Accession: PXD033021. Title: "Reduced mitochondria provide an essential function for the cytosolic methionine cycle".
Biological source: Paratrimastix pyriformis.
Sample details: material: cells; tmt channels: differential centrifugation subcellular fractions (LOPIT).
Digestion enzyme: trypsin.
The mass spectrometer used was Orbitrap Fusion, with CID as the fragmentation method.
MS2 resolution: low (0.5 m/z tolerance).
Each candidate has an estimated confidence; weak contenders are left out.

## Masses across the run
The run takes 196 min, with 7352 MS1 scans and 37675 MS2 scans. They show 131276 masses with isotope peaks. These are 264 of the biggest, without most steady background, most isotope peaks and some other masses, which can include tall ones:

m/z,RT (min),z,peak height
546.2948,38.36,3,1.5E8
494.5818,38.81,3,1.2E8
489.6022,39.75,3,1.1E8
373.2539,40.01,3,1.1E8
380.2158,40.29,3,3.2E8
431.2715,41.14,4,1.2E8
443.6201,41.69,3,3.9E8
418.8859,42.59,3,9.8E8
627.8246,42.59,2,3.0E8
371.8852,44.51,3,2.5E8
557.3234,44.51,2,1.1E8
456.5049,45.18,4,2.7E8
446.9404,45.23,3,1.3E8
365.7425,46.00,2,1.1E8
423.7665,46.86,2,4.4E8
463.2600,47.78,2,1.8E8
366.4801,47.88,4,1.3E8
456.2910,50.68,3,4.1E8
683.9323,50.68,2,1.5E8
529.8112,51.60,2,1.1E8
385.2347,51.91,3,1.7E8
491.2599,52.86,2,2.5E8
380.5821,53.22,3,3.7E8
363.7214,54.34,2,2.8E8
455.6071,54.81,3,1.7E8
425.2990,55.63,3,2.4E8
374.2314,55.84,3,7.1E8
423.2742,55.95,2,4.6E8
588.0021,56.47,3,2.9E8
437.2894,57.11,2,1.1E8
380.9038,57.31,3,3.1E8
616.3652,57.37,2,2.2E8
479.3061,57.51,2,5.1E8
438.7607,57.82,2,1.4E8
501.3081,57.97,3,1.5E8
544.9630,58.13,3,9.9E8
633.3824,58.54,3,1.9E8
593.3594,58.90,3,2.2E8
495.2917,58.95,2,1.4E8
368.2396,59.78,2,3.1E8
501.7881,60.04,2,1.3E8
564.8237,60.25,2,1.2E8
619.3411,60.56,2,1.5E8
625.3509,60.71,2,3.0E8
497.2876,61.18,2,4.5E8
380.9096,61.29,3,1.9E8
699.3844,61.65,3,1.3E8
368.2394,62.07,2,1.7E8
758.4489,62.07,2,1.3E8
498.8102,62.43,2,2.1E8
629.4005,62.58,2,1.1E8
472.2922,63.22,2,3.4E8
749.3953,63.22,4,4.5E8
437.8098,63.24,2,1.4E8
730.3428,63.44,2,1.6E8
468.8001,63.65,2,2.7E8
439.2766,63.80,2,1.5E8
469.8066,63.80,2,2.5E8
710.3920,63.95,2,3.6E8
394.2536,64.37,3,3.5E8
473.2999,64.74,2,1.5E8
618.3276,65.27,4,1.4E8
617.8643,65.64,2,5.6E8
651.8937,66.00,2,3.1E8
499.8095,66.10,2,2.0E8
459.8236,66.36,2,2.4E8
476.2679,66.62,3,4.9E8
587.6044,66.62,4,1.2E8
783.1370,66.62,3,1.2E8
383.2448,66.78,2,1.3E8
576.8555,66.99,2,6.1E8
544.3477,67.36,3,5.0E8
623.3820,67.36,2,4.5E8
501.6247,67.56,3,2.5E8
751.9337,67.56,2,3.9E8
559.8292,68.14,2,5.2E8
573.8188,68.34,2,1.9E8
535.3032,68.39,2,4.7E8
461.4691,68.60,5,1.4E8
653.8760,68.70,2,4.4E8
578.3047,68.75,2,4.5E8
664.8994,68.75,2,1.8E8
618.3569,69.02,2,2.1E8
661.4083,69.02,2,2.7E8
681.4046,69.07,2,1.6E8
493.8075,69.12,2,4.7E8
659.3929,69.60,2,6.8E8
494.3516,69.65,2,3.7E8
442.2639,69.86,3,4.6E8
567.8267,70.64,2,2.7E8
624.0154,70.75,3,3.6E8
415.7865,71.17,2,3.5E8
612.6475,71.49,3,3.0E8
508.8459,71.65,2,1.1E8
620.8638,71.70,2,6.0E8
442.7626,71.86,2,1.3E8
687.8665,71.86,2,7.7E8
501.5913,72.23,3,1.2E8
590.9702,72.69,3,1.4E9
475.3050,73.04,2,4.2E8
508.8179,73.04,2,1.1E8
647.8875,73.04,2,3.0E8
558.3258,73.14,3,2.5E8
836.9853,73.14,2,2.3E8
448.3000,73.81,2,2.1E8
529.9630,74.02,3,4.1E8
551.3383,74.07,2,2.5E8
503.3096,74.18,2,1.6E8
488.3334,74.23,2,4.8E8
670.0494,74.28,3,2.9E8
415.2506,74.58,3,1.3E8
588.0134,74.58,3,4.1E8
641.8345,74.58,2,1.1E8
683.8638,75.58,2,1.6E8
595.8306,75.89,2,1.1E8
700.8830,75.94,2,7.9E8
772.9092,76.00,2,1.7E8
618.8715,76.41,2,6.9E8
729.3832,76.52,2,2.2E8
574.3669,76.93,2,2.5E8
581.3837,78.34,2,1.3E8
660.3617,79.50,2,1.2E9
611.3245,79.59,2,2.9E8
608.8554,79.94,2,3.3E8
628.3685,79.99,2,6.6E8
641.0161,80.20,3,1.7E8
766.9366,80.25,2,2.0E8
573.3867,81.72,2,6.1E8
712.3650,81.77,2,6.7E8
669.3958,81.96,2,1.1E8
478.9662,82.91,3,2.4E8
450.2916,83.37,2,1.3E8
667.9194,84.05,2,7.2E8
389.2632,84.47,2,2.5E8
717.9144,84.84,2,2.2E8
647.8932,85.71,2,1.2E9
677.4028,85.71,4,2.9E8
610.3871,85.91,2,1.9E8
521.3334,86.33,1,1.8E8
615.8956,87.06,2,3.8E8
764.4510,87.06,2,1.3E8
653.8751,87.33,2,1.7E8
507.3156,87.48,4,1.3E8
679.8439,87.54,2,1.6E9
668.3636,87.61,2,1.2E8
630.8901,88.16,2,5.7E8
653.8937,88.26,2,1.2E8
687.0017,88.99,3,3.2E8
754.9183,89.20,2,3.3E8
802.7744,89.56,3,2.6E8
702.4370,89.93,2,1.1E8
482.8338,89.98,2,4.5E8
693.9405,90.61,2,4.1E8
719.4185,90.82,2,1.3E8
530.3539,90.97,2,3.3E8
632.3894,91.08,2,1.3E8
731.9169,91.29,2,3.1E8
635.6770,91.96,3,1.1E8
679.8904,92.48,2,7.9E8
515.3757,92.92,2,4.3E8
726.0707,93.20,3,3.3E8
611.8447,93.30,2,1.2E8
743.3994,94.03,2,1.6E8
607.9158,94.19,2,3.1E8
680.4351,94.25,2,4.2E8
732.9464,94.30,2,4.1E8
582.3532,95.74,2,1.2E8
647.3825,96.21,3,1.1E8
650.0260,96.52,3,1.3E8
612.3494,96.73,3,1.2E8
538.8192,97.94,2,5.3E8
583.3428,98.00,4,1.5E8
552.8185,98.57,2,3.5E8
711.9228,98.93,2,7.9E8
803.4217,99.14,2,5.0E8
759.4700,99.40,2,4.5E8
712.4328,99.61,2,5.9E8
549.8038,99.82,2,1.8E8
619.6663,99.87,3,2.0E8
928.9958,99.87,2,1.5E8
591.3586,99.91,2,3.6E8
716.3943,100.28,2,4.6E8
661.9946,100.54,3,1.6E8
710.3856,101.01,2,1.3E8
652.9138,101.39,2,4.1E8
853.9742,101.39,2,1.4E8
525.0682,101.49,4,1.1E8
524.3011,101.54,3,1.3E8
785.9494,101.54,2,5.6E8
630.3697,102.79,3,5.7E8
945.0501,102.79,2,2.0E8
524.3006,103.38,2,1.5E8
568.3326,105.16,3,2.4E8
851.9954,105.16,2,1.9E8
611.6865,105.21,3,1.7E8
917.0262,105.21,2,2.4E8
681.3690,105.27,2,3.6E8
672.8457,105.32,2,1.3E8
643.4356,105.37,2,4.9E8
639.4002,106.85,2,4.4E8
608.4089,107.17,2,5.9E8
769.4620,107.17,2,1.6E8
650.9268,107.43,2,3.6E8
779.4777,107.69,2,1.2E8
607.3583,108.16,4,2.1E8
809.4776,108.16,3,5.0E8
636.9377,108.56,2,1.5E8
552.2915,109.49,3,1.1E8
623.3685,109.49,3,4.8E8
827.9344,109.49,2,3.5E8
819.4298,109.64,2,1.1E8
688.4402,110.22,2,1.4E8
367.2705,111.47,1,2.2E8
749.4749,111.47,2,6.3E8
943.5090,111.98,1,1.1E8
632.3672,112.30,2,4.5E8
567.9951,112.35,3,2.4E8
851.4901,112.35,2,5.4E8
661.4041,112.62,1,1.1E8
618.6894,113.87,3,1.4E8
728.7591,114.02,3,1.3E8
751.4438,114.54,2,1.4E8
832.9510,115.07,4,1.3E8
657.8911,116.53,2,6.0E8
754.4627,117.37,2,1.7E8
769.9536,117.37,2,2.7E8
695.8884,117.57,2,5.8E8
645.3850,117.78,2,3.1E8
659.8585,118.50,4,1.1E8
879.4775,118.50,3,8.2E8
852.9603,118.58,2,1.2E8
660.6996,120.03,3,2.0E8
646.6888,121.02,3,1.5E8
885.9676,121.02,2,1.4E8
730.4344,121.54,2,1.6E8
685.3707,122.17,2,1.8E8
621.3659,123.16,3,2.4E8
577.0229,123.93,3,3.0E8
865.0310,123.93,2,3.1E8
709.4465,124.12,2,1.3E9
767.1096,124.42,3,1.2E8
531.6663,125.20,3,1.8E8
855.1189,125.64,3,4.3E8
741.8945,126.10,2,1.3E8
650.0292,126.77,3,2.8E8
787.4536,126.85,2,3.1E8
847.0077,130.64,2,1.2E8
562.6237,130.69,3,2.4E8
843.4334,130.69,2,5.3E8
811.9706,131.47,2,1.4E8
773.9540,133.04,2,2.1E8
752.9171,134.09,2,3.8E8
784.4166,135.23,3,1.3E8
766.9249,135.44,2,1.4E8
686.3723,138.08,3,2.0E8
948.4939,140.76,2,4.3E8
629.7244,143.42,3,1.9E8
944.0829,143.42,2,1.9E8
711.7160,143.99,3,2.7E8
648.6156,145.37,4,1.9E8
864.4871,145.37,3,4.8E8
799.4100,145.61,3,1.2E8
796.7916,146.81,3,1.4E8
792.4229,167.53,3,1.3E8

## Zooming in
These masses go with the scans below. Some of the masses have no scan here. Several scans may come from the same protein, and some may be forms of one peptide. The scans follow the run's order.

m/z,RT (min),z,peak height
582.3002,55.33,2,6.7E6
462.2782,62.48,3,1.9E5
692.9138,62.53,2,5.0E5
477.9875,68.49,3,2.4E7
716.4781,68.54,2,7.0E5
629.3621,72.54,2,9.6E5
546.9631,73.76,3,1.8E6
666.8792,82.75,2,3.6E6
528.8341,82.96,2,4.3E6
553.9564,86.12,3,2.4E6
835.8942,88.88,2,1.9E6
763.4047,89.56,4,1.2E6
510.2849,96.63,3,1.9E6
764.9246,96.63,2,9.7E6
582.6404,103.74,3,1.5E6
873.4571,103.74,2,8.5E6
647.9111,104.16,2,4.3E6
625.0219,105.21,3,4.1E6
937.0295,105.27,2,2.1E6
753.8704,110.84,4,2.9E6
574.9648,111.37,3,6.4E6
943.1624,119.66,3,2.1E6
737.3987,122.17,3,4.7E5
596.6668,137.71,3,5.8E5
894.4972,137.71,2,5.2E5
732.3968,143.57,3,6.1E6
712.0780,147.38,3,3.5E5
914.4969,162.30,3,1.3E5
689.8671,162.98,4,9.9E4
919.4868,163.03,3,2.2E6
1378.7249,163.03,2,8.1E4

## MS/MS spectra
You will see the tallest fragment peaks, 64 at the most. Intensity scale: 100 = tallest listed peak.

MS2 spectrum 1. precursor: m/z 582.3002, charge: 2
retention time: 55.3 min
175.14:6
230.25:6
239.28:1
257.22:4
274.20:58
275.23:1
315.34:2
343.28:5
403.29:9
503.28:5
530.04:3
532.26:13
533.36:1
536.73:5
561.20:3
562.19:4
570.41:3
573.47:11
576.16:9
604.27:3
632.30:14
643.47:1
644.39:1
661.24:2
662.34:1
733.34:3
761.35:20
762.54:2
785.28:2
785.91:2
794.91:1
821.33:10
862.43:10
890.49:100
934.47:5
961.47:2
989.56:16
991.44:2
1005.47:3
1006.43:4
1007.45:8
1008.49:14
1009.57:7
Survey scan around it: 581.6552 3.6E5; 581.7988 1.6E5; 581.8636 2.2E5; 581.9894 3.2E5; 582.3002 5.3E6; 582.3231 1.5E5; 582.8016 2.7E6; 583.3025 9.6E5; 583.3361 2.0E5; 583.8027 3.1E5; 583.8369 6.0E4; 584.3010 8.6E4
Proposed peptides:
1) (+229.16)-LC(+57.02)EEEVR (0.99)
Matched peaks:
y1: 175.14
y2-NH3: 257.22
y2: 274.20
a1: 315.34
b1: 343.28
y3: 403.29
b2: 503.28
y4: 532.26
y4 13C: 533.36
prec-H2O²⁺: 573.47
a3: 604.27
b3: 632.30
a4: 733.34
b4: 761.35
b4 13C: 762.54
y6: 821.33
a5: 862.43
b5: 890.49
b6: 989.56

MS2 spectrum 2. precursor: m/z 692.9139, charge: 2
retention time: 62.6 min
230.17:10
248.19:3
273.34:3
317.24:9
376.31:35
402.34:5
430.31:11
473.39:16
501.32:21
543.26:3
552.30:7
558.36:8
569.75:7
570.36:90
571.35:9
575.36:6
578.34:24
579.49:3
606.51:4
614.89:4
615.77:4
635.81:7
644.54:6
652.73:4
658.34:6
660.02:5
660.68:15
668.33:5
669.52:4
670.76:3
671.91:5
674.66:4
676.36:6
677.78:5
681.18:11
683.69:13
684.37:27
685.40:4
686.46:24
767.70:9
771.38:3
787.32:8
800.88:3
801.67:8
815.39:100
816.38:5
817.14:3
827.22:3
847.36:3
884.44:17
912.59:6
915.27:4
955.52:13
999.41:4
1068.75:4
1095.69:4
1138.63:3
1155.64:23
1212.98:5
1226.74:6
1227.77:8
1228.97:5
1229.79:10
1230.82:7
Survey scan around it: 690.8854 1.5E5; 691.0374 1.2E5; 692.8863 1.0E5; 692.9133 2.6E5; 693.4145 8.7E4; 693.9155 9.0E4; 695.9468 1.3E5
Proposed peptides:
1) (+229.16)-SLAGQEPPK(+229.16) (0.99)
Matched peaks:
b1: 317.24
y1: 376.31
a2: 402.34
b2: 430.31
y2 or a3: 473.39
b3: 501.32
y3-H2O: 552.30
b4: 558.36
y3: 570.36
y3 13C: 571.35
b5-H2O: 668.33
prec-H2O²⁺: 683.69
b5: 686.46
b6: 815.39
b6 13C: 816.38
y6: 884.44
b7: 912.59
y7: 955.52
y8: 1068.75

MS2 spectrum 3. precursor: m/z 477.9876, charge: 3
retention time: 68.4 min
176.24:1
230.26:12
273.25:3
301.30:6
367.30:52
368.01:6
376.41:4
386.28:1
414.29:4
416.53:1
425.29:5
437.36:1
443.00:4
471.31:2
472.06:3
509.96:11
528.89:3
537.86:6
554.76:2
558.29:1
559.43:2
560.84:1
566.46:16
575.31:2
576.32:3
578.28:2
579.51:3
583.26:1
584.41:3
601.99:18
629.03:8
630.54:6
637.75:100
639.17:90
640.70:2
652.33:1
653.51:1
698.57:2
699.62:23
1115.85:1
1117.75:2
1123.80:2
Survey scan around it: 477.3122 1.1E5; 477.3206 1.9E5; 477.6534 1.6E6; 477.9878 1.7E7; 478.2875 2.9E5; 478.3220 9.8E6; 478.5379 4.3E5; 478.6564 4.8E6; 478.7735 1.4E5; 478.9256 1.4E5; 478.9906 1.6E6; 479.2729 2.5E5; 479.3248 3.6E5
Proposed peptides:
1) (+229.16)-ALGIDK(+229.16)K(+229.16) (0.99)
Matched peaks:
a1: 273.25
b1: 301.30
y2²⁺: 367.30
y1: 376.41
b2: 414.29
b3: 471.31
prec-H2O³⁺: 472.06
y5²⁺: 509.96
b6²⁺: 528.89
y6²⁺ or b4-H2O: 566.46
b4: 584.41
b5: 699.62

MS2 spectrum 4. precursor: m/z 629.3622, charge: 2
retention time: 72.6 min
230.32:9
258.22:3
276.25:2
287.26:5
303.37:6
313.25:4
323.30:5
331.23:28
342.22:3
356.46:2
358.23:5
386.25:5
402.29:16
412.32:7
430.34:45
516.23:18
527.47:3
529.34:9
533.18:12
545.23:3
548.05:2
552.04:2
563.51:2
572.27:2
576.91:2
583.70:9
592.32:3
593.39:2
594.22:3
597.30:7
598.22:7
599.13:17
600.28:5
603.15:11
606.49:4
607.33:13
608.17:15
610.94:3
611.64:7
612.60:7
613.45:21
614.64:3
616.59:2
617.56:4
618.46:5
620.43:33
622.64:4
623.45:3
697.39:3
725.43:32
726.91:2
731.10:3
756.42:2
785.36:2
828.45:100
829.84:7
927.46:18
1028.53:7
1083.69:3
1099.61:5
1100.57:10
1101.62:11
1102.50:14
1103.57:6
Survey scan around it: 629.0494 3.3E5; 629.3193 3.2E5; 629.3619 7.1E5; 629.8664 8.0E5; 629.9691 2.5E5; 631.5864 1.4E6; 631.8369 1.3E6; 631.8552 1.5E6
Proposed peptides:
1) (+229.16)-TVPVVPC(+57.02)TR (0.70)
Matched peaks:
y2: 276.25
b1: 331.23
a2: 402.29
b2-H2O: 412.32
b2: 430.34
y4-NH3: 516.23
b3: 527.47
y4: 533.18
prec-H2O²⁺: 620.43
b5: 725.43
y7: 828.45
y8: 927.46
b8: 1083.69

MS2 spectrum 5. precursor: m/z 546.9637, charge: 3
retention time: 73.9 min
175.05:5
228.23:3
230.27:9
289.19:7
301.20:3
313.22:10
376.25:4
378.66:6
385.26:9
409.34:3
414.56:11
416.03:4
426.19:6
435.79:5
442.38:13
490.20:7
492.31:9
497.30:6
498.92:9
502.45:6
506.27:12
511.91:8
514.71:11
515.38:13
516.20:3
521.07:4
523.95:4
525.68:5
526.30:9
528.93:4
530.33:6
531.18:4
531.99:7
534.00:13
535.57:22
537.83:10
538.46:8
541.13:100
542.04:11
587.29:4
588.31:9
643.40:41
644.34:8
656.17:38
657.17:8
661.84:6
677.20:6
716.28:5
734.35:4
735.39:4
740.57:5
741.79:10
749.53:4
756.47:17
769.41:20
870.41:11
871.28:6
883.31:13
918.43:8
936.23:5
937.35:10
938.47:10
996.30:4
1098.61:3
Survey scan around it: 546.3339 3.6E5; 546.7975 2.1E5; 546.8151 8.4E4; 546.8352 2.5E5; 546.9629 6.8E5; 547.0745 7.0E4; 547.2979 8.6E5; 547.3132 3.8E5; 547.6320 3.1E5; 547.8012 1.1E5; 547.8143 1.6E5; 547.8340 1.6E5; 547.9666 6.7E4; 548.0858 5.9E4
Proposed peptides:
1) (+229.16)-ALTQLNLDDHNR (0.99)
Matched peaks:
y1: 175.05
y2: 289.19
b1: 301.20
y6²⁺: 385.26
y3: 426.19
b6²⁺: 435.79
y7²⁺: 442.38
b7²⁺: 492.31
b3-H2O: 497.30
y8²⁺: 498.92
b3: 515.38
b3 13C: 516.20
b4: 643.40
b4 13C: 644.34
y5: 656.17
y5 13C: 657.17
b5: 756.47
y6: 769.41
b6: 870.41
b6 13C: 871.28
y7: 883.31
b8: 1098.61

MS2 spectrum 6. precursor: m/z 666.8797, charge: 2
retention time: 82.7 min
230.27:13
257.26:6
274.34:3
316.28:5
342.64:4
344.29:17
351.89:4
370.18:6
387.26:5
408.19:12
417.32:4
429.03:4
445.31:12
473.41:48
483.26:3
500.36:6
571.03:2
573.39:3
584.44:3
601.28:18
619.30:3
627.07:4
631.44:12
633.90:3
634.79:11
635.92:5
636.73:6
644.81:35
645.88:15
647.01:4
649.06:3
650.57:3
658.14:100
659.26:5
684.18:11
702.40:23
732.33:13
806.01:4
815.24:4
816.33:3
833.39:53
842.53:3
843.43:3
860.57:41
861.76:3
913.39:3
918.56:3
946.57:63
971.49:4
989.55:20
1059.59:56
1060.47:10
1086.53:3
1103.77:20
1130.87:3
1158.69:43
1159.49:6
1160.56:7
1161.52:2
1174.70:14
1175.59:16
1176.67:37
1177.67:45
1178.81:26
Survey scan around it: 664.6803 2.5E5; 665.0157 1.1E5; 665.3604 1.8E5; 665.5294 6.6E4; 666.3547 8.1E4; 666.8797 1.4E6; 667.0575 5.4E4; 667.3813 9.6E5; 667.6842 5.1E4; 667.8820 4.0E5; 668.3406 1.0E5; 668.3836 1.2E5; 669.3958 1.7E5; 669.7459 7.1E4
Proposed peptides:
1) (+229.16)-NEQTMLLVR (0.99)
Matched peaks:
y2-NH3: 257.26
y2: 274.34
b1: 344.29
y3: 387.26
a2: 445.31
b2: 473.41
y4: 500.36
a3: 573.39
b3-NH3: 584.44
b3: 601.28
y5: 631.44
prec-H2O²⁺: 658.14
b4: 702.40
y6: 732.33
b5: 833.39
y7-H2O: 842.53
y7-NH3: 843.43
y7: 860.57
y7 13C: 861.76
a6: 918.56
b6: 946.57
y8-H2O: 971.49
y8: 989.55
b7: 1059.59
b7 13C: 1060.47
b8: 1158.69
b8 13C: 1159.49

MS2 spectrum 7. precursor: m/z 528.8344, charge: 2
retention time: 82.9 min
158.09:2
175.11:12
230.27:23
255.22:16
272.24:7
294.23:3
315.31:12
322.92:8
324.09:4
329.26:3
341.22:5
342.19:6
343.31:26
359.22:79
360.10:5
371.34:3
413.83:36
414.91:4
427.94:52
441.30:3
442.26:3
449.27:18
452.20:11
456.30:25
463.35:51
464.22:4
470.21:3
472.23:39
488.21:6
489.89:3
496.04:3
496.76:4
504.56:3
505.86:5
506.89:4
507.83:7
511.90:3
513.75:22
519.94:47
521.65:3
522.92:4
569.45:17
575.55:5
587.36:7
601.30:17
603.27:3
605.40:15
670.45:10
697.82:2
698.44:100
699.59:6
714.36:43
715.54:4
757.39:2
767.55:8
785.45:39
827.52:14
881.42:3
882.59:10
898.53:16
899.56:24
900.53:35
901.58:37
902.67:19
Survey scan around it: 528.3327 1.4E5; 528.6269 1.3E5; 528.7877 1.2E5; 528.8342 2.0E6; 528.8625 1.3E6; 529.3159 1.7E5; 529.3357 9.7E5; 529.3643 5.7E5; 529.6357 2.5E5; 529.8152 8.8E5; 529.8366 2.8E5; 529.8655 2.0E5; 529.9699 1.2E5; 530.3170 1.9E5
Proposed peptides:
1) (+229.16)-LIIESPR (0.99)
Matched peaks:
y1-NH3: 158.09
y1: 175.11
y2-NH3: 255.22
y2: 272.24
a1: 315.31
y3-H2O: 341.22
y3-NH3: 342.19
b1: 343.31
y3: 359.22
y3 13C: 360.10
b2: 456.30
y4-H2O: 470.21
y4: 488.21
prec-H2O²⁺: 519.94
b3: 569.45
y5: 601.30
a4: 670.45
b4: 698.44
b4 13C: 699.59
y6: 714.36
y6 13C: 715.54
b5-H2O: 767.55
b5: 785.45
b6: 882.59

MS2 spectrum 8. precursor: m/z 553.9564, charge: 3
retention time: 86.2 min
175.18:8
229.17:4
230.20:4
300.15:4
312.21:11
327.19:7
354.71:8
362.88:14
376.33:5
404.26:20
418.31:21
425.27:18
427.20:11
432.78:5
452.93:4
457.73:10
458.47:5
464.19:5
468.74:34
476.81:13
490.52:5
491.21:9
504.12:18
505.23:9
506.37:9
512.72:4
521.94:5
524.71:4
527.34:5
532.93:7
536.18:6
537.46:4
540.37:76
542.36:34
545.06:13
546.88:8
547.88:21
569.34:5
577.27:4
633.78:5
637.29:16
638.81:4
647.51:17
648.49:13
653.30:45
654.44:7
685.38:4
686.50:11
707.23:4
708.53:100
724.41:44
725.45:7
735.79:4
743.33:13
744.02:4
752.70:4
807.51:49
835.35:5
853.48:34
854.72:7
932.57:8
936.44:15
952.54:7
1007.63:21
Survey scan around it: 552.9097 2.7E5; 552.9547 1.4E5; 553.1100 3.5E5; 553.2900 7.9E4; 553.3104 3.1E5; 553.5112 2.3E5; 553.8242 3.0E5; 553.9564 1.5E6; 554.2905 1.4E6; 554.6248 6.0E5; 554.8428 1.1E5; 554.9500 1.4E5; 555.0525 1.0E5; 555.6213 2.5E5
Proposed peptides:
1) (+229.16)-DYEAVEAIDLHR (0.99)
Matched peaks:
y1: 175.18
y2: 312.21
y5²⁺: 327.19
y6²⁺: 362.88
b5²⁺: 404.26
y7-H2O²⁺: 418.31
y3: 425.27
y7²⁺: 427.20
b6²⁺: 468.74
y8²⁺: 476.81
b7²⁺ or y9-NH3²⁺: 504.12
y4: 540.37
b3: 637.29
y5: 653.30
y5 13C: 654.44
b4: 708.53
y6: 724.41
y6 13C: 725.45
b11²⁺: 743.33
b5: 807.51
y7: 853.48
b6: 936.44
y8: 952.54
b7: 1007.63

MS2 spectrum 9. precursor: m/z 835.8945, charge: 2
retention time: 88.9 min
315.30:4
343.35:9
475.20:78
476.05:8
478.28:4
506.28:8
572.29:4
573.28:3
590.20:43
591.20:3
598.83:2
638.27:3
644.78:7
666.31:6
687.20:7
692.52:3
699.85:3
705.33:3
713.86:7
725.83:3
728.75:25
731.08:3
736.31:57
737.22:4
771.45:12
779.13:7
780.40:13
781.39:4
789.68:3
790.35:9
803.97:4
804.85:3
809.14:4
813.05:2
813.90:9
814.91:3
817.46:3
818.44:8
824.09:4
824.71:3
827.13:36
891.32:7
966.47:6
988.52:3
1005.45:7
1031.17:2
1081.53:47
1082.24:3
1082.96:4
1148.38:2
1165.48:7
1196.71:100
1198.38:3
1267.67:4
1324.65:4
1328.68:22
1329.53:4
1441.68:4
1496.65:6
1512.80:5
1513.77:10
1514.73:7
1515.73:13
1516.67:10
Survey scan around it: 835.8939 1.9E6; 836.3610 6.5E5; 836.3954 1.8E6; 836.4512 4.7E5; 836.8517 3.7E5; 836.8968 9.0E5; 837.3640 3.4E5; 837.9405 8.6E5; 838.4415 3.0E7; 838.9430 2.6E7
Proposed peptides:
1) (+229.16)-LYC(+57.02)NWDDAGTAR (0.99)
Matched peaks:
a1: 315.30
b1: 343.35
y5: 475.20
y5 13C: 476.05
a2: 478.28
b2: 506.28
y6-H2O: 572.29
y6: 590.20
y6 13C: 591.20
a3: 638.27
b3: 666.31
y7-H2O: 687.20
y7: 705.33
b4: 780.40
b4 13C: 781.39
prec-H2O²⁺: 827.13
y8: 891.32
b5: 966.47
y9-NH3: 988.52
y9: 1005.45
b6: 1081.53
y10-NH3: 1148.38
y10: 1165.48
b7: 1196.71
b8: 1267.67
b9: 1324.65
y11: 1328.68
y11 13C: 1329.53
b11: 1496.65

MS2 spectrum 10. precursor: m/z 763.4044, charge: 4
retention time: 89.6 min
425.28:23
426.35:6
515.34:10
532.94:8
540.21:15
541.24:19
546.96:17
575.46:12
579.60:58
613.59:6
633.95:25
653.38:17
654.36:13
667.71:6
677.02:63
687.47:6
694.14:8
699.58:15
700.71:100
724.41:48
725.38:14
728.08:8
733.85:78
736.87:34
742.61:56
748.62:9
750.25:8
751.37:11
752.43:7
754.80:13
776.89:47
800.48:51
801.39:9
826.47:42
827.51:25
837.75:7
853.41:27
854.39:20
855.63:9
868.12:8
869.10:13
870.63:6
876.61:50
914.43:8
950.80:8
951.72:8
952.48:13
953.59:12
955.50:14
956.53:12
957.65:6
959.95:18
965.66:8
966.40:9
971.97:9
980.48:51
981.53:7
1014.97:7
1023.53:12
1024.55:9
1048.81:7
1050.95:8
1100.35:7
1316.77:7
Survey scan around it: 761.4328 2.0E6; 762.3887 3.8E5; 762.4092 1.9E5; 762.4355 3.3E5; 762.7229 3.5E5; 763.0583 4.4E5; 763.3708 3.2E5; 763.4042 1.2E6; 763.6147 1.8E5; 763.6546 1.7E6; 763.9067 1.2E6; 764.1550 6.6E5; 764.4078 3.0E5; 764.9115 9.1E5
Against scan 8, the neutral mass is about 1390.74 Da heavier. Recurring here: scan 8's y3, y4, y5, y6, y7 and y8.
Proposed peptides:
1) (+229.16)-ALTPVDEHGNK(+229.16)DYEAVEAIDLHR (0.99)
Matched peaks:
y3: 425.28
y3 13C: 426.35
b3: 515.34
y4: 540.21
b11³⁺: 541.24
b8²⁺: 546.96
b9²⁺: 575.46
b12³⁺: 579.60
b13³⁺: 633.95
y5: 653.38
b14³⁺: 677.02
y16³⁺: 699.58
b15³⁺: 700.71
y6: 724.41
y6 13C: 725.38
y17³⁺: 742.61
b18³⁺: 800.48
b6: 826.47
b6 13C: 827.51
y7: 853.41
y8: 952.48
b7: 955.50
y15²⁺: 980.48
b14²⁺: 1014.97
y9: 1023.53
y9 13C: 1024.55
y16²⁺: 1048.81

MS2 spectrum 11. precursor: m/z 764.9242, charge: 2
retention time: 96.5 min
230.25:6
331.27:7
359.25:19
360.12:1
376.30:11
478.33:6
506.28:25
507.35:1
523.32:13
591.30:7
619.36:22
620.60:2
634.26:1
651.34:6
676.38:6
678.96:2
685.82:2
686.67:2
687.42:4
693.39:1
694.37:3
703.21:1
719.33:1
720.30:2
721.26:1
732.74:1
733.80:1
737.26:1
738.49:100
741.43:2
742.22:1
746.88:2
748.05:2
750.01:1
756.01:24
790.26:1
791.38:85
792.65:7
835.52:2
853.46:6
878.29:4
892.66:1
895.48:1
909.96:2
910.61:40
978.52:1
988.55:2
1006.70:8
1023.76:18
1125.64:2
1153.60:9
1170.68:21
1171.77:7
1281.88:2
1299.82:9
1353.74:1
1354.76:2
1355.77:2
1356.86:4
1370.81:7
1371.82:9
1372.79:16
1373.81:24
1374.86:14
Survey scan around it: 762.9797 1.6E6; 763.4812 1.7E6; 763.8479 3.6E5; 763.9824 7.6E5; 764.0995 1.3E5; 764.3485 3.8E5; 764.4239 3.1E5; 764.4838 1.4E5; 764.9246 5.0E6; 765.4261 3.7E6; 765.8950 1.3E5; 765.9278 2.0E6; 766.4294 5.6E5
Proposed peptides:
1) (+229.16)-EFIGDSQFK(+229.16) (0.99)
Matched peaks:
a1: 331.27
b1: 359.25
b1 13C: 360.12
y1: 376.30
a2: 478.33
b2: 506.28
b2 13C: 507.35
y2: 523.32
a3: 591.30
b3: 619.36
y3: 651.34
b4: 676.38
y4: 738.49
prec-H2O²⁺: 756.01
b5: 791.38
y5: 853.46
y6: 910.61
b7-H2O: 988.55
b7 or y7-NH3: 1006.70
y7: 1023.76
b8: 1153.60
y8: 1170.68
y8 13C: 1171.77

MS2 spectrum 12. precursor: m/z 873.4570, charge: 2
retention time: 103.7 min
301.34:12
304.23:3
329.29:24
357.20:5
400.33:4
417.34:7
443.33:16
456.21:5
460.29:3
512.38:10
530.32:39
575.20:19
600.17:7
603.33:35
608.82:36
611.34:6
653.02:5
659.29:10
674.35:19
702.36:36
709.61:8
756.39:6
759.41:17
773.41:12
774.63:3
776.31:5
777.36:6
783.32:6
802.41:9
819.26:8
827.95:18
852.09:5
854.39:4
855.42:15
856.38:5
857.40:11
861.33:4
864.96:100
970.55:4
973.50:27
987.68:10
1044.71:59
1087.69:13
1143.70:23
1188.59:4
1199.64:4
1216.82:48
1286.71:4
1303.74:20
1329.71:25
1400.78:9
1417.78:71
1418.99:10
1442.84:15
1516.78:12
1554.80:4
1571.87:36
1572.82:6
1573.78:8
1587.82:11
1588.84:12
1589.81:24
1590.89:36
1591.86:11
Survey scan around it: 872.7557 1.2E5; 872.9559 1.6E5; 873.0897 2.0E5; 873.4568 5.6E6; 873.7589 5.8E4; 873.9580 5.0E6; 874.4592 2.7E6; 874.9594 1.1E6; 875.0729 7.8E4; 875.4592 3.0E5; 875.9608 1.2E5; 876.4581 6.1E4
Proposed peptides:
1) (+229.16)-VNC(+57.02)VGDVNELIER (0.99)
Matched peaks:
a1: 301.34
y2: 304.23
b1: 329.29
y3-NH3: 400.33
y3: 417.34
b2: 443.33
y4-H2O: 512.38
y4: 530.32
b3: 603.33
y5: 659.29
a4: 674.35
b4: 702.36
y12²⁺: 709.61
y6-NH3: 756.39
b5: 759.41
y6: 773.41
y7-H2O: 854.39
y7-NH3: 855.42
b6-NH3: 857.40
y8-NH3: 970.55
b7: 973.50
y8: 987.68
y9: 1044.71
b8: 1087.69
y10: 1143.70
a9: 1188.59
b9-NH3: 1199.64
b9: 1216.82
y11-NH3: 1286.71
y11: 1303.74
b10: 1329.71
y12-NH3: 1400.78
y12: 1417.78
b11: 1442.84
b12-NH3: 1554.80
b12: 1571.87
b12 13C: 1572.82

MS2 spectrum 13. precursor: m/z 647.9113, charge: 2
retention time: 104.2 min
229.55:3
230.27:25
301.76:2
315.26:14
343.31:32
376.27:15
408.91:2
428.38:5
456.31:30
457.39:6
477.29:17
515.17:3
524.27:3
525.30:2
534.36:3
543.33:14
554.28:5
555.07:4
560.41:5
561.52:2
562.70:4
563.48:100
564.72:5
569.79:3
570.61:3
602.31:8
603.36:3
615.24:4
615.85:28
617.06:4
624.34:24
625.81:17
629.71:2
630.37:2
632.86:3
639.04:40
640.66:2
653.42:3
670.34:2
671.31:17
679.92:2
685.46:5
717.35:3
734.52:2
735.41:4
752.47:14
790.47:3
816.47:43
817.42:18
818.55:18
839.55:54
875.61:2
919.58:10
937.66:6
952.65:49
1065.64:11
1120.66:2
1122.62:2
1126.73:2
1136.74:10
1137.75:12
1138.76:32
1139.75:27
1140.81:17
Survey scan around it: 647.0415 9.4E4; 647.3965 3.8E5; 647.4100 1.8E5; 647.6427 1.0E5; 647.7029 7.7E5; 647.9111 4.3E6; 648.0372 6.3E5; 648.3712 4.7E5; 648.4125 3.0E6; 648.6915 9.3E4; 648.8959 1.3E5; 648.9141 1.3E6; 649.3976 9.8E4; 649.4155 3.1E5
Proposed peptides:
1) (+229.16)-LLSQFTK(+229.16) (0.99)
Matched peaks:
a1: 315.26
b1: 343.31
y1: 376.27
a2: 428.38
b2: 456.31
b2 13C: 457.39
y2: 477.29
b3: 543.33
y3: 624.34
prec-H2O²⁺: 639.04
b4-H2O: 653.42
b4: 671.31
y4-H2O: 734.52
y4-NH3: 735.41
y4: 752.47
a5: 790.47
y5: 839.55
b6: 919.58
y6: 952.65

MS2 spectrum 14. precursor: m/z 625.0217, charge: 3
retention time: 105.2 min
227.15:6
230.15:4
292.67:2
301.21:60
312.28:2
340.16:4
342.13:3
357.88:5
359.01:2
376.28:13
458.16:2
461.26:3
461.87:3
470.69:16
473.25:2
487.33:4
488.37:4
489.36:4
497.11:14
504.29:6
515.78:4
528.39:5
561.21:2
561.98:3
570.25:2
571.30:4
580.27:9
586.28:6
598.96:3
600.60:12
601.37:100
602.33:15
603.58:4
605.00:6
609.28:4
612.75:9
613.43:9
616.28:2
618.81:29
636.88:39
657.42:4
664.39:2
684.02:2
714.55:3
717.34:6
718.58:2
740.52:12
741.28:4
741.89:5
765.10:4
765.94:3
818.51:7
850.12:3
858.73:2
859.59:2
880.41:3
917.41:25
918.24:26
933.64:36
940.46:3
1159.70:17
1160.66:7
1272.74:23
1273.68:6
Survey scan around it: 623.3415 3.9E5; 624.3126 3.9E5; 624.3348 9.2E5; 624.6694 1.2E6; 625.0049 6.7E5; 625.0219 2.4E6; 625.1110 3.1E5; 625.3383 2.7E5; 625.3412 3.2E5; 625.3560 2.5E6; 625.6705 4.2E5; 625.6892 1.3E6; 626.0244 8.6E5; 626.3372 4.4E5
Proposed peptides:
1) (+229.16)-GSVLMTDPEIPQK(+229.16) (0.99)
Matched peaks:
y3²⁺: 301.21
y1: 376.28
y6²⁺: 470.69
b3: 473.25
y2-NH3: 487.33
y2: 504.29
b8²⁺: 515.78
y7²⁺: 528.39
b9²⁺: 580.27
b4: 586.28
y3: 601.37
y3 13C: 602.33
b10²⁺: 636.88
y4: 714.55
b5: 717.34
b12-H2O²⁺: 740.52
b6: 818.51
b7: 933.64
y6: 940.46
b9: 1159.70
b9 13C: 1160.66
b10: 1272.74
b10 13C: 1273.68

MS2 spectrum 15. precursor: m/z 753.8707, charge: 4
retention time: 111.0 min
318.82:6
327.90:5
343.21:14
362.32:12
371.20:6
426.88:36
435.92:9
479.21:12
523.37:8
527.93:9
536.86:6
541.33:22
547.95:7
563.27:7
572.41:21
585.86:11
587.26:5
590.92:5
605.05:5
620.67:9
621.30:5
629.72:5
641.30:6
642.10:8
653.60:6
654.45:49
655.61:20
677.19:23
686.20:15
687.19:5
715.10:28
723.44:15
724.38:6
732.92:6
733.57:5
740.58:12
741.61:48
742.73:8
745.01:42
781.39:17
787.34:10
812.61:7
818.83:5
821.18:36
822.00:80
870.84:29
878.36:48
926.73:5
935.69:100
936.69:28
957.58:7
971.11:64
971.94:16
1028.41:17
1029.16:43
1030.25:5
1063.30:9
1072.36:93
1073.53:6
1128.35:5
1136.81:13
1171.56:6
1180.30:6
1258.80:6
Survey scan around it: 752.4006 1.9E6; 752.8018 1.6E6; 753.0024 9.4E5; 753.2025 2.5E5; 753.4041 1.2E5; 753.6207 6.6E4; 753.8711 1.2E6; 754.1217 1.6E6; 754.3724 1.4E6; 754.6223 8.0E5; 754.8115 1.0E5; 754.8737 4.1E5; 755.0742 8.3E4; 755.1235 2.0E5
Proposed peptides:
1) (+229.16)-LPTLSESDADLC(+57.02)EATFADGEHIHVR (0.99)
Matched peaks:
b1: 343.21
b6²⁺: 435.92
b3-H2O: 523.37
b3: 541.33
b9²⁺: 572.41
y15³⁺: 585.86
y10²⁺: 590.92
y11²⁺: 641.30
b4: 654.45
b4 13C: 655.61
y12²⁺: 677.19
y18³⁺: 686.20
y19³⁺: 715.10
b5-H2O: 723.44
b5-H2O 13C: 724.38
y13²⁺ or b5: 741.61
y21³⁺: 787.34
y14²⁺: 821.18
y15²⁺: 878.36
y16²⁺: 935.69
b7: 957.58
y17²⁺: 971.11
y18²⁺: 1028.41
y19²⁺ or b8: 1072.36
y20²⁺: 1136.81
b10: 1258.80

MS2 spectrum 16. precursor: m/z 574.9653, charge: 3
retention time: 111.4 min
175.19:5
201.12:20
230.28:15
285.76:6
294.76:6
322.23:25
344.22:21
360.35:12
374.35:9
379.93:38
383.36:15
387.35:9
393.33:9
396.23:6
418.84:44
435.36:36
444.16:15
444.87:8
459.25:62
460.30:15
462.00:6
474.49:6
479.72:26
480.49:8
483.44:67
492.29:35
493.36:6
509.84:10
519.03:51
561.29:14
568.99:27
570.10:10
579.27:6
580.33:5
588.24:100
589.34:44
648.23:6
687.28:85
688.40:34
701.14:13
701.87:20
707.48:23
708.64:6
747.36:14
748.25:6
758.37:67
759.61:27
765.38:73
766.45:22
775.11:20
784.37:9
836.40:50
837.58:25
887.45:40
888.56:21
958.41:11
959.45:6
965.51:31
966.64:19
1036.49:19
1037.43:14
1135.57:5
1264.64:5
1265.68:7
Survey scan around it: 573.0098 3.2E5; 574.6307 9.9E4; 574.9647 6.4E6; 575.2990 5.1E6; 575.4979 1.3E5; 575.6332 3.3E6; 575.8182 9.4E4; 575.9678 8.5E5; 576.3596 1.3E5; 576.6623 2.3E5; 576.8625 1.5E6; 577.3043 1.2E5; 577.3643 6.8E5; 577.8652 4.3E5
Proposed peptides:
1) (+229.16)-YVSWAEAVEHFR (0.99)
Matched peaks:
y1: 175.19
y3²⁺: 230.28
y4²⁺: 294.76
y2: 322.23
y5²⁺: 344.22
y6²⁺: 379.93
b4²⁺: 383.36
b1: 393.33
b5²⁺: 418.84
y7-H2O²⁺: 435.36
y7²⁺: 444.16
y3: 459.25
y3 13C: 460.30
y8²⁺: 479.72
b6²⁺: 483.44
b2: 492.29
b2 13C: 493.36
b7-H2O²⁺: 509.84
b7²⁺: 519.03
b3-H2O: 561.29
prec-H2O³⁺: 568.99
b3: 579.27
y4: 588.24
y4 13C: 589.34
y5: 687.28
y5 13C: 688.40
b10²⁺: 701.14
b4-H2O: 747.36
b4-H2O 13C: 748.25
y6: 758.37
b4: 765.38
b4 13C: 766.45
b11²⁺: 775.11
b5: 836.40
b5 13C: 837.58
y7: 887.45
y7 13C: 888.56
y8: 958.41
y8 13C: 959.45
b6: 965.51
b6 13C: 966.64
b7: 1036.49
b7 13C: 1037.43
b8: 1135.57
b9: 1264.64

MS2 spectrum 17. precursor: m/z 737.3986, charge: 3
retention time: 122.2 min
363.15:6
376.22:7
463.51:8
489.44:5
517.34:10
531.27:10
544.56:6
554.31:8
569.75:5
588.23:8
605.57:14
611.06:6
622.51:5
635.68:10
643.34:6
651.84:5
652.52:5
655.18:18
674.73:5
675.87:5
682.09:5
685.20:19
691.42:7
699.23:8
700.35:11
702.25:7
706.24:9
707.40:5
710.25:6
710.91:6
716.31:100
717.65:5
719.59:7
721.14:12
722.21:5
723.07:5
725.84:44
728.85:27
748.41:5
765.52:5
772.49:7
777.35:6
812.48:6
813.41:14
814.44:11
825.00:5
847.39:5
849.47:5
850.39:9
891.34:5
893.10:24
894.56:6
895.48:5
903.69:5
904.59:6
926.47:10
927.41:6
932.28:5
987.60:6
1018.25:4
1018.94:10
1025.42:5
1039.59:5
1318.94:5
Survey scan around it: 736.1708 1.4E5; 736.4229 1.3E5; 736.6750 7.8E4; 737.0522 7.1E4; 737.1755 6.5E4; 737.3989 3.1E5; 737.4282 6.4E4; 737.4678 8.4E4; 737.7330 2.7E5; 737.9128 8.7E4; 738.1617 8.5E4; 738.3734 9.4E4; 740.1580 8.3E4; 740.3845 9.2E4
Proposed peptides:
1) (+229.16)-LDANGILIM(+15.99)EGIHAINDR (0.99)
Matched peaks:
y6²⁺: 363.15
y4: 517.34
y5: 588.23
b4: 643.34
y12²⁺: 699.23
b5: 700.35
b6: 813.41
b14²⁺: 847.39
b7: 926.47
b7 13C: 927.41
b17²⁺: 1018.94
b8: 1039.59

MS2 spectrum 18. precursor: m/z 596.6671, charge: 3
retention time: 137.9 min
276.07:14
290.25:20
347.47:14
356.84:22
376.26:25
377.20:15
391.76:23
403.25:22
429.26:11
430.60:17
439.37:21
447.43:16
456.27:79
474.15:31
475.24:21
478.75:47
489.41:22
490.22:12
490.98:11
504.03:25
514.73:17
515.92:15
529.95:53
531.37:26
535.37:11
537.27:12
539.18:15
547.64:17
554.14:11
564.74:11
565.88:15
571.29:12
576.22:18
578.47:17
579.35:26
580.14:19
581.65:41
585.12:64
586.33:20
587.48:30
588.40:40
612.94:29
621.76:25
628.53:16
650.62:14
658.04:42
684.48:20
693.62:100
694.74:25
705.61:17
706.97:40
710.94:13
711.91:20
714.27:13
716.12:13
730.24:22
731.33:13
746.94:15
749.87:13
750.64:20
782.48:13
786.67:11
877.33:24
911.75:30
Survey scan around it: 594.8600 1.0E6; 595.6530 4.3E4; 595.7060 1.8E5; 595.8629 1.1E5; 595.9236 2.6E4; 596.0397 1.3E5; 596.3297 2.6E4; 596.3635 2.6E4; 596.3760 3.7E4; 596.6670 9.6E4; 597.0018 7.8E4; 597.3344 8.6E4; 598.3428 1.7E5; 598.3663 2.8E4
Proposed peptides:
1) (+229.16)-ALPSLAEFQQALDR (0.99)
Matched peaks:
y3: 403.25
y7²⁺: 439.37
b7²⁺: 456.27
y4: 474.15
b8²⁺: 529.95
y9²⁺: 539.18
b10²⁺: 658.04
b11²⁺: 693.62
y6: 730.24
y6 13C: 731.33
b12²⁺: 749.87
b6: 782.48
y7: 877.33

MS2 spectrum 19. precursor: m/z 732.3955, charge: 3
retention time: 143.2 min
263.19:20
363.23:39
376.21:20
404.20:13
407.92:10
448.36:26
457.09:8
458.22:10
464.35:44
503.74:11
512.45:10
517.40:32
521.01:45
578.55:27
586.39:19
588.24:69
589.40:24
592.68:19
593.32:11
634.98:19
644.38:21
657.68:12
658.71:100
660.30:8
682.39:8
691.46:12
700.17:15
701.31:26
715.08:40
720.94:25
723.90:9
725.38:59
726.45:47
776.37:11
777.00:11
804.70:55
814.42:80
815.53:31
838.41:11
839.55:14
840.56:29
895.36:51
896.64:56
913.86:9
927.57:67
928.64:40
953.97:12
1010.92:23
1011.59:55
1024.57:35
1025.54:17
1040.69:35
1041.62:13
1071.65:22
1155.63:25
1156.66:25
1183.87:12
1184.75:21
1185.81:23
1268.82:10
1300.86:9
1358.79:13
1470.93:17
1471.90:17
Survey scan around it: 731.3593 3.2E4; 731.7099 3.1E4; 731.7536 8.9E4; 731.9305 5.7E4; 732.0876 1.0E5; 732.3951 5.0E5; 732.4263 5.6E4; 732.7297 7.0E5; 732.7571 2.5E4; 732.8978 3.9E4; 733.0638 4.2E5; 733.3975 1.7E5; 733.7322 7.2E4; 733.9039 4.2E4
Relative to scan 17, the neutral mass is about 15.01 Da lighter. Recurring here: that scan's y4, y5 and y6²⁺. Moved by the same mass, divided by the ion's charge: that scan's y12²⁺ to 691.46.
Proposed peptides:
1) (+229.16)-LDAN(+0.98)GILIMEGIHAINDR (0.95)
Matched peaks:
y6²⁺: 363.23
y3: 404.20
b6²⁺: 407.92
y8²⁺: 448.36
b2: 458.22
y4: 517.40
b8²⁺: 521.01
y10²⁺: 578.55
b9²⁺: 586.39
y5: 588.24
y5 13C: 589.40
y11²⁺: 634.98
b4: 644.38
y12-H2O²⁺: 682.39
y12²⁺: 691.46
b5: 701.31
y6: 725.38
y14²⁺: 776.37
b13²⁺: 804.70
b6: 814.42
b6 13C: 815.53
y7: 838.41
y8: 895.36
b15²⁺: 896.64
b7: 927.57
b7 13C: 928.64
b16²⁺: 953.97
b17²⁺: 1010.92
y9: 1024.57
y9 13C: 1025.54
b8: 1040.69
b8 13C: 1041.62
y10: 1155.63
y11: 1268.82
b10: 1300.86
b12: 1470.93
b12 13C: 1471.90

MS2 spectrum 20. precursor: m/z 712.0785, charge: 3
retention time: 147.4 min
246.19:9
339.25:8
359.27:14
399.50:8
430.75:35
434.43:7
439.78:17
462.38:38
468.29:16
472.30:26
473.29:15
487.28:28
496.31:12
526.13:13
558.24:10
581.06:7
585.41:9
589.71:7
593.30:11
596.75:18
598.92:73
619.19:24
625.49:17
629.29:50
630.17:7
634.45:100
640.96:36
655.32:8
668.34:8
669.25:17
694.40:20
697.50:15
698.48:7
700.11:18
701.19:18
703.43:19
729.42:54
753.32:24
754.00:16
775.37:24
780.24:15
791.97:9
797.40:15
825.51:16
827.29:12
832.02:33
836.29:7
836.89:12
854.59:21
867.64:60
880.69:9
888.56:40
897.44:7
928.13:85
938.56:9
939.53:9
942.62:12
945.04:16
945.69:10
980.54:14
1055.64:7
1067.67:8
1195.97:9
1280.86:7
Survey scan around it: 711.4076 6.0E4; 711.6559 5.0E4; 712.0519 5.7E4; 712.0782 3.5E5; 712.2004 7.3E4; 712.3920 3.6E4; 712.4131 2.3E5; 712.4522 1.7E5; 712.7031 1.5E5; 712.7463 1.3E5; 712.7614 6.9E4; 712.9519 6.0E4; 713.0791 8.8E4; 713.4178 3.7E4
Proposed peptides:
1) (+229.16)-SIPAMPLQELILHSISR (0.99)
Matched peaks:
y10³⁺: 399.50
y4: 462.38
y6-H2O or y12-H2O²⁺: 694.40
b5: 729.42
y7: 825.51
b13²⁺: 836.89
b14²⁺: 880.69
b15-H2O²⁺: 928.13
y8: 938.56
b7: 939.53
b16²⁺: 980.54

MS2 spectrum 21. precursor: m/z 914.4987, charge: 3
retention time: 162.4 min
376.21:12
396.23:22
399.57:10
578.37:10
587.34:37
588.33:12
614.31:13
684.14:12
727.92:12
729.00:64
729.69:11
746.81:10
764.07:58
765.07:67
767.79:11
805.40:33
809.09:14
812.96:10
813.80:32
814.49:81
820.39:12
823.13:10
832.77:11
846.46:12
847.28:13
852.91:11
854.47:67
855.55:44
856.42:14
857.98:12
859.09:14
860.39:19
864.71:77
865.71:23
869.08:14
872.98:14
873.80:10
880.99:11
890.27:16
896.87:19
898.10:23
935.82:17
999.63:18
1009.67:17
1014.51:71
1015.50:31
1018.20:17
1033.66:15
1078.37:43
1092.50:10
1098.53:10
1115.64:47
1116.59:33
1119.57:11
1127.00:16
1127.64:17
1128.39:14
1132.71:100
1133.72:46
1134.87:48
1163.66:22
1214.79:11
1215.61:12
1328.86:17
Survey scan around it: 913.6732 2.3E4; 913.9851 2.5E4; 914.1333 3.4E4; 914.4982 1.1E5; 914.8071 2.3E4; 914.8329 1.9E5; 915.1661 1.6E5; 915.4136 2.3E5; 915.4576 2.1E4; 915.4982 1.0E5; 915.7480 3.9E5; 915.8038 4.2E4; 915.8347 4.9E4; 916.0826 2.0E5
Proposed peptides:
1) (+229.16)-LLDVDTFVPVGAAVTC(+57.02)PAVISDPR (0.90)
Matched peaks:
y5: 587.34
y5 13C: 588.33
b12²⁺: 729.00
y16²⁺: 805.40
b14²⁺: 813.80
y8: 854.47
y8 13C: 855.55
b15²⁺: 864.71
y9: 1014.51
y9 13C: 1015.50
b7: 1033.66
b19²⁺: 1078.37
y10-NH3: 1098.53
y10: 1115.64
y10 13C: 1116.59
b8: 1132.71
b8 13C: 1133.72
b20²⁺: 1134.87
y11: 1214.79
b10: 1328.86

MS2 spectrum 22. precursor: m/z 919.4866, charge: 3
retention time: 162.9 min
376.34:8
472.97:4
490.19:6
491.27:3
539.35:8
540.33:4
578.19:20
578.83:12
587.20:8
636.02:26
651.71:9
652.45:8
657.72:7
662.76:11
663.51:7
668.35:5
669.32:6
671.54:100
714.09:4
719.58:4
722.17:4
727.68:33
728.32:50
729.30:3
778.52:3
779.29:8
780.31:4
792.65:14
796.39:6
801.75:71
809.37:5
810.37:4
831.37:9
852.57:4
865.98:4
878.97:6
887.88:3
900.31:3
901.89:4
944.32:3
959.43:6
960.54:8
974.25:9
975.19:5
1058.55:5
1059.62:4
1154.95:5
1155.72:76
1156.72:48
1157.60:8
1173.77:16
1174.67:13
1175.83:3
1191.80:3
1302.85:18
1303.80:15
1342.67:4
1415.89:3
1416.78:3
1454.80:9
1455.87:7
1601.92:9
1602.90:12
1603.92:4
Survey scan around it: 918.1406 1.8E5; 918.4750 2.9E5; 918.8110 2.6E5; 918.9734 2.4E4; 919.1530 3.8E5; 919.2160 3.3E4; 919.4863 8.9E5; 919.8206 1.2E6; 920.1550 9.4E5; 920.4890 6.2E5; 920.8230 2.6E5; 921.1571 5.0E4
Proposed peptides:
1) (+229.16)-EMPPFLDNPALFPVYQEYK(+229.16) (0.99)
Matched peaks:
y1: 376.34
b2: 490.19
y2: 539.35
y2 13C: 540.33
b3: 587.20
b9²⁺: 636.02
y3: 668.35
b10²⁺: 671.54
b11²⁺: 728.32
y4-H2O: 778.52
y11²⁺ or b12-H2O²⁺: 792.65
y4: 796.39
b12²⁺: 801.75
b5: 831.37
y5: 959.43
y6: 1058.55
y7: 1155.72
y7 13C: 1156.72
b8: 1173.77
b8 13C: 1174.67
y8: 1302.85
y8 13C: 1303.80
y9: 1415.89
y9 13C: 1416.78
b11: 1454.80
b11 13C: 1455.87
b12: 1601.92

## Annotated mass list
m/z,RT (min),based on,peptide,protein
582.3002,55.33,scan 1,(+229.16)-LC(+57.02)EEEVR,Uridine kinase (A0ABQ8UFN3)
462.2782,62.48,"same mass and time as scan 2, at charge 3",(+229.16)-SLAGQEPPK(+229.16),B box-type domain-containing protein (A0ABQ8ULH0)
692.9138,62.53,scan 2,(+229.16)-SLAGQEPPK(+229.16),B box-type domain-containing protein (A0ABQ8ULH0)
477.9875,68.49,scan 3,(+229.16)-ALGIDK(+229.16)K(+229.16),CDT1 Geminin-binding domain-containing protein (A0ABQ8USV4)
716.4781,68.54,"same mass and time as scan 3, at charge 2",(+229.16)-ALGIDK(+229.16)K(+229.16),CDT1 Geminin-binding domain-containing protein (A0ABQ8USV4)
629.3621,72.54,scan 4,(+229.16)-TVPVVPC(+57.02)TR (uncertain),"B box-type domain-containing protein (A0ABQ8ULH0), if the peptide is right"
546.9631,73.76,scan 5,(+229.16)-ALTQLNLDDHNR,Uridine kinase (A0ABQ8UFN3)
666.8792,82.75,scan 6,(+229.16)-NEQTMLLVR,Uridine kinase (A0ABQ8UFN3)
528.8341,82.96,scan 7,(+229.16)-LIIESPR,DNA sliding clamp PCNA (A0ABQ8UAP4)
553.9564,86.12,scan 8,(+229.16)-DYEAVEAIDLHR,Uridine kinase (A0ABQ8UFN3)
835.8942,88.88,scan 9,(+229.16)-LYC(+57.02)NWDDAGTAR,Ubiquitin-like domain-containing protein (A0ABQ8UMZ7)
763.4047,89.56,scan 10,(+229.16)-ALTPVDEHGNK(+229.16)DYEAVEAIDLHR,Uridine kinase (A0ABQ8UFN3)
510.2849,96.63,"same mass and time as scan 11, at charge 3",(+229.16)-EFIGDSQFK(+229.16),Uridine kinase (A0ABQ8UFN3)
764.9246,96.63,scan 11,(+229.16)-EFIGDSQFK(+229.16),Uridine kinase (A0ABQ8UFN3)
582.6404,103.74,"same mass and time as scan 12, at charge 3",(+229.16)-VNC(+57.02)VGDVNELIER,Uridine kinase (A0ABQ8UFN3)
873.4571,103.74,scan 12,(+229.16)-VNC(+57.02)VGDVNELIER,Uridine kinase (A0ABQ8UFN3)
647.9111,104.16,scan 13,(+229.16)-LLSQFTK(+229.16),DNA sliding clamp PCNA (A0ABQ8UAP4)
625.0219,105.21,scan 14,(+229.16)-GSVLMTDPEIPQK(+229.16),Uridine kinase (A0ABQ8UFN3)
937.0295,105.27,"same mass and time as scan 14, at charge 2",(+229.16)-GSVLMTDPEIPQK(+229.16),Uridine kinase (A0ABQ8UFN3)
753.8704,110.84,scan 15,(+229.16)-LPTLSESDADLC(+57.02)EATFADGEHIHVR,Uridine kinase (A0ABQ8UFN3)
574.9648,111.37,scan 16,(+229.16)-YVSWAEAVEHFR,Uridine kinase (A0ABQ8UFN3)
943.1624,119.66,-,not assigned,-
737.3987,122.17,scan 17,(+229.16)-LDANGILIM(+15.99)EGIHAINDR,Uridine kinase (A0ABQ8UFN3)
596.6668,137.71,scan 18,(+229.16)-ALPSLAEFQQALDR,Ubiquitin-like domain-containing protein (A0ABQ8UMZ7)
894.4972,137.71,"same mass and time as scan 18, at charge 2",(+229.16)-ALPSLAEFQQALDR,Ubiquitin-like domain-containing protein (A0ABQ8UMZ7)
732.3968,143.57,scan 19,(+229.16)-LDAN(+0.98)GILIMEGIHAINDR,Uridine kinase (A0ABQ8UFN3)
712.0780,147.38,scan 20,(+229.16)-SIPAMPLQELILHSISR,CDT1 Geminin-binding domain-containing protein (A0ABQ8USV4)
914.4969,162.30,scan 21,(+229.16)-LLDVDTFVPVGAAVTC(+57.02)PAVISDPR,C2 domain-containing protein (A0ABQ8UJ39)
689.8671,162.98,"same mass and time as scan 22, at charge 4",(+229.16)-EMPPFLDNPALFPVYQEYK(+229.16),Uridine kinase (A0ABQ8UFN3)
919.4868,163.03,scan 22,(+229.16)-EMPPFLDNPALFPVYQEYK(+229.16),Uridine kinase (A0ABQ8UFN3)
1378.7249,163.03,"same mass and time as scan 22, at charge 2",(+229.16)-EMPPFLDNPALFPVYQEYK(+229.16),Uridine kinase (A0ABQ8UFN3)

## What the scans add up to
- Scans 1, 5, 6, 8, 10, 11, 12, 14, 15, 16, 17, 19 and 22: 12 peptides of Uridine kinase (PAPYR_9417, A0ABQ8UFN3). These scans cover residues 8-32, 47-59, 144-150, 170-181, 185-193, 247-265, 273-285, 360-382, 416-433, 450-461 and 571-579 of its 615 residues.
- Scans 3 and 20: 2 peptides of CDT1 Geminin-binding domain-containing protein (PAPYR_1409, A0ABQ8USV4). These scans cover residues 22-38 and 65-71 of its 128 residues.
- Scans 7 and 13: 2 peptides of DNA sliding clamp PCNA (PAPYR_8412, A0ABQ8UAP4). These scans cover residues 101-107 and 210-216 of its 276 residues.
- Scans 9 and 18: 2 peptides of Ubiquitin-like domain-containing protein (PAPYR_3187, A0ABQ8UMZ7). These scans cover residues 235-248 and 385-396 of its 435 residues.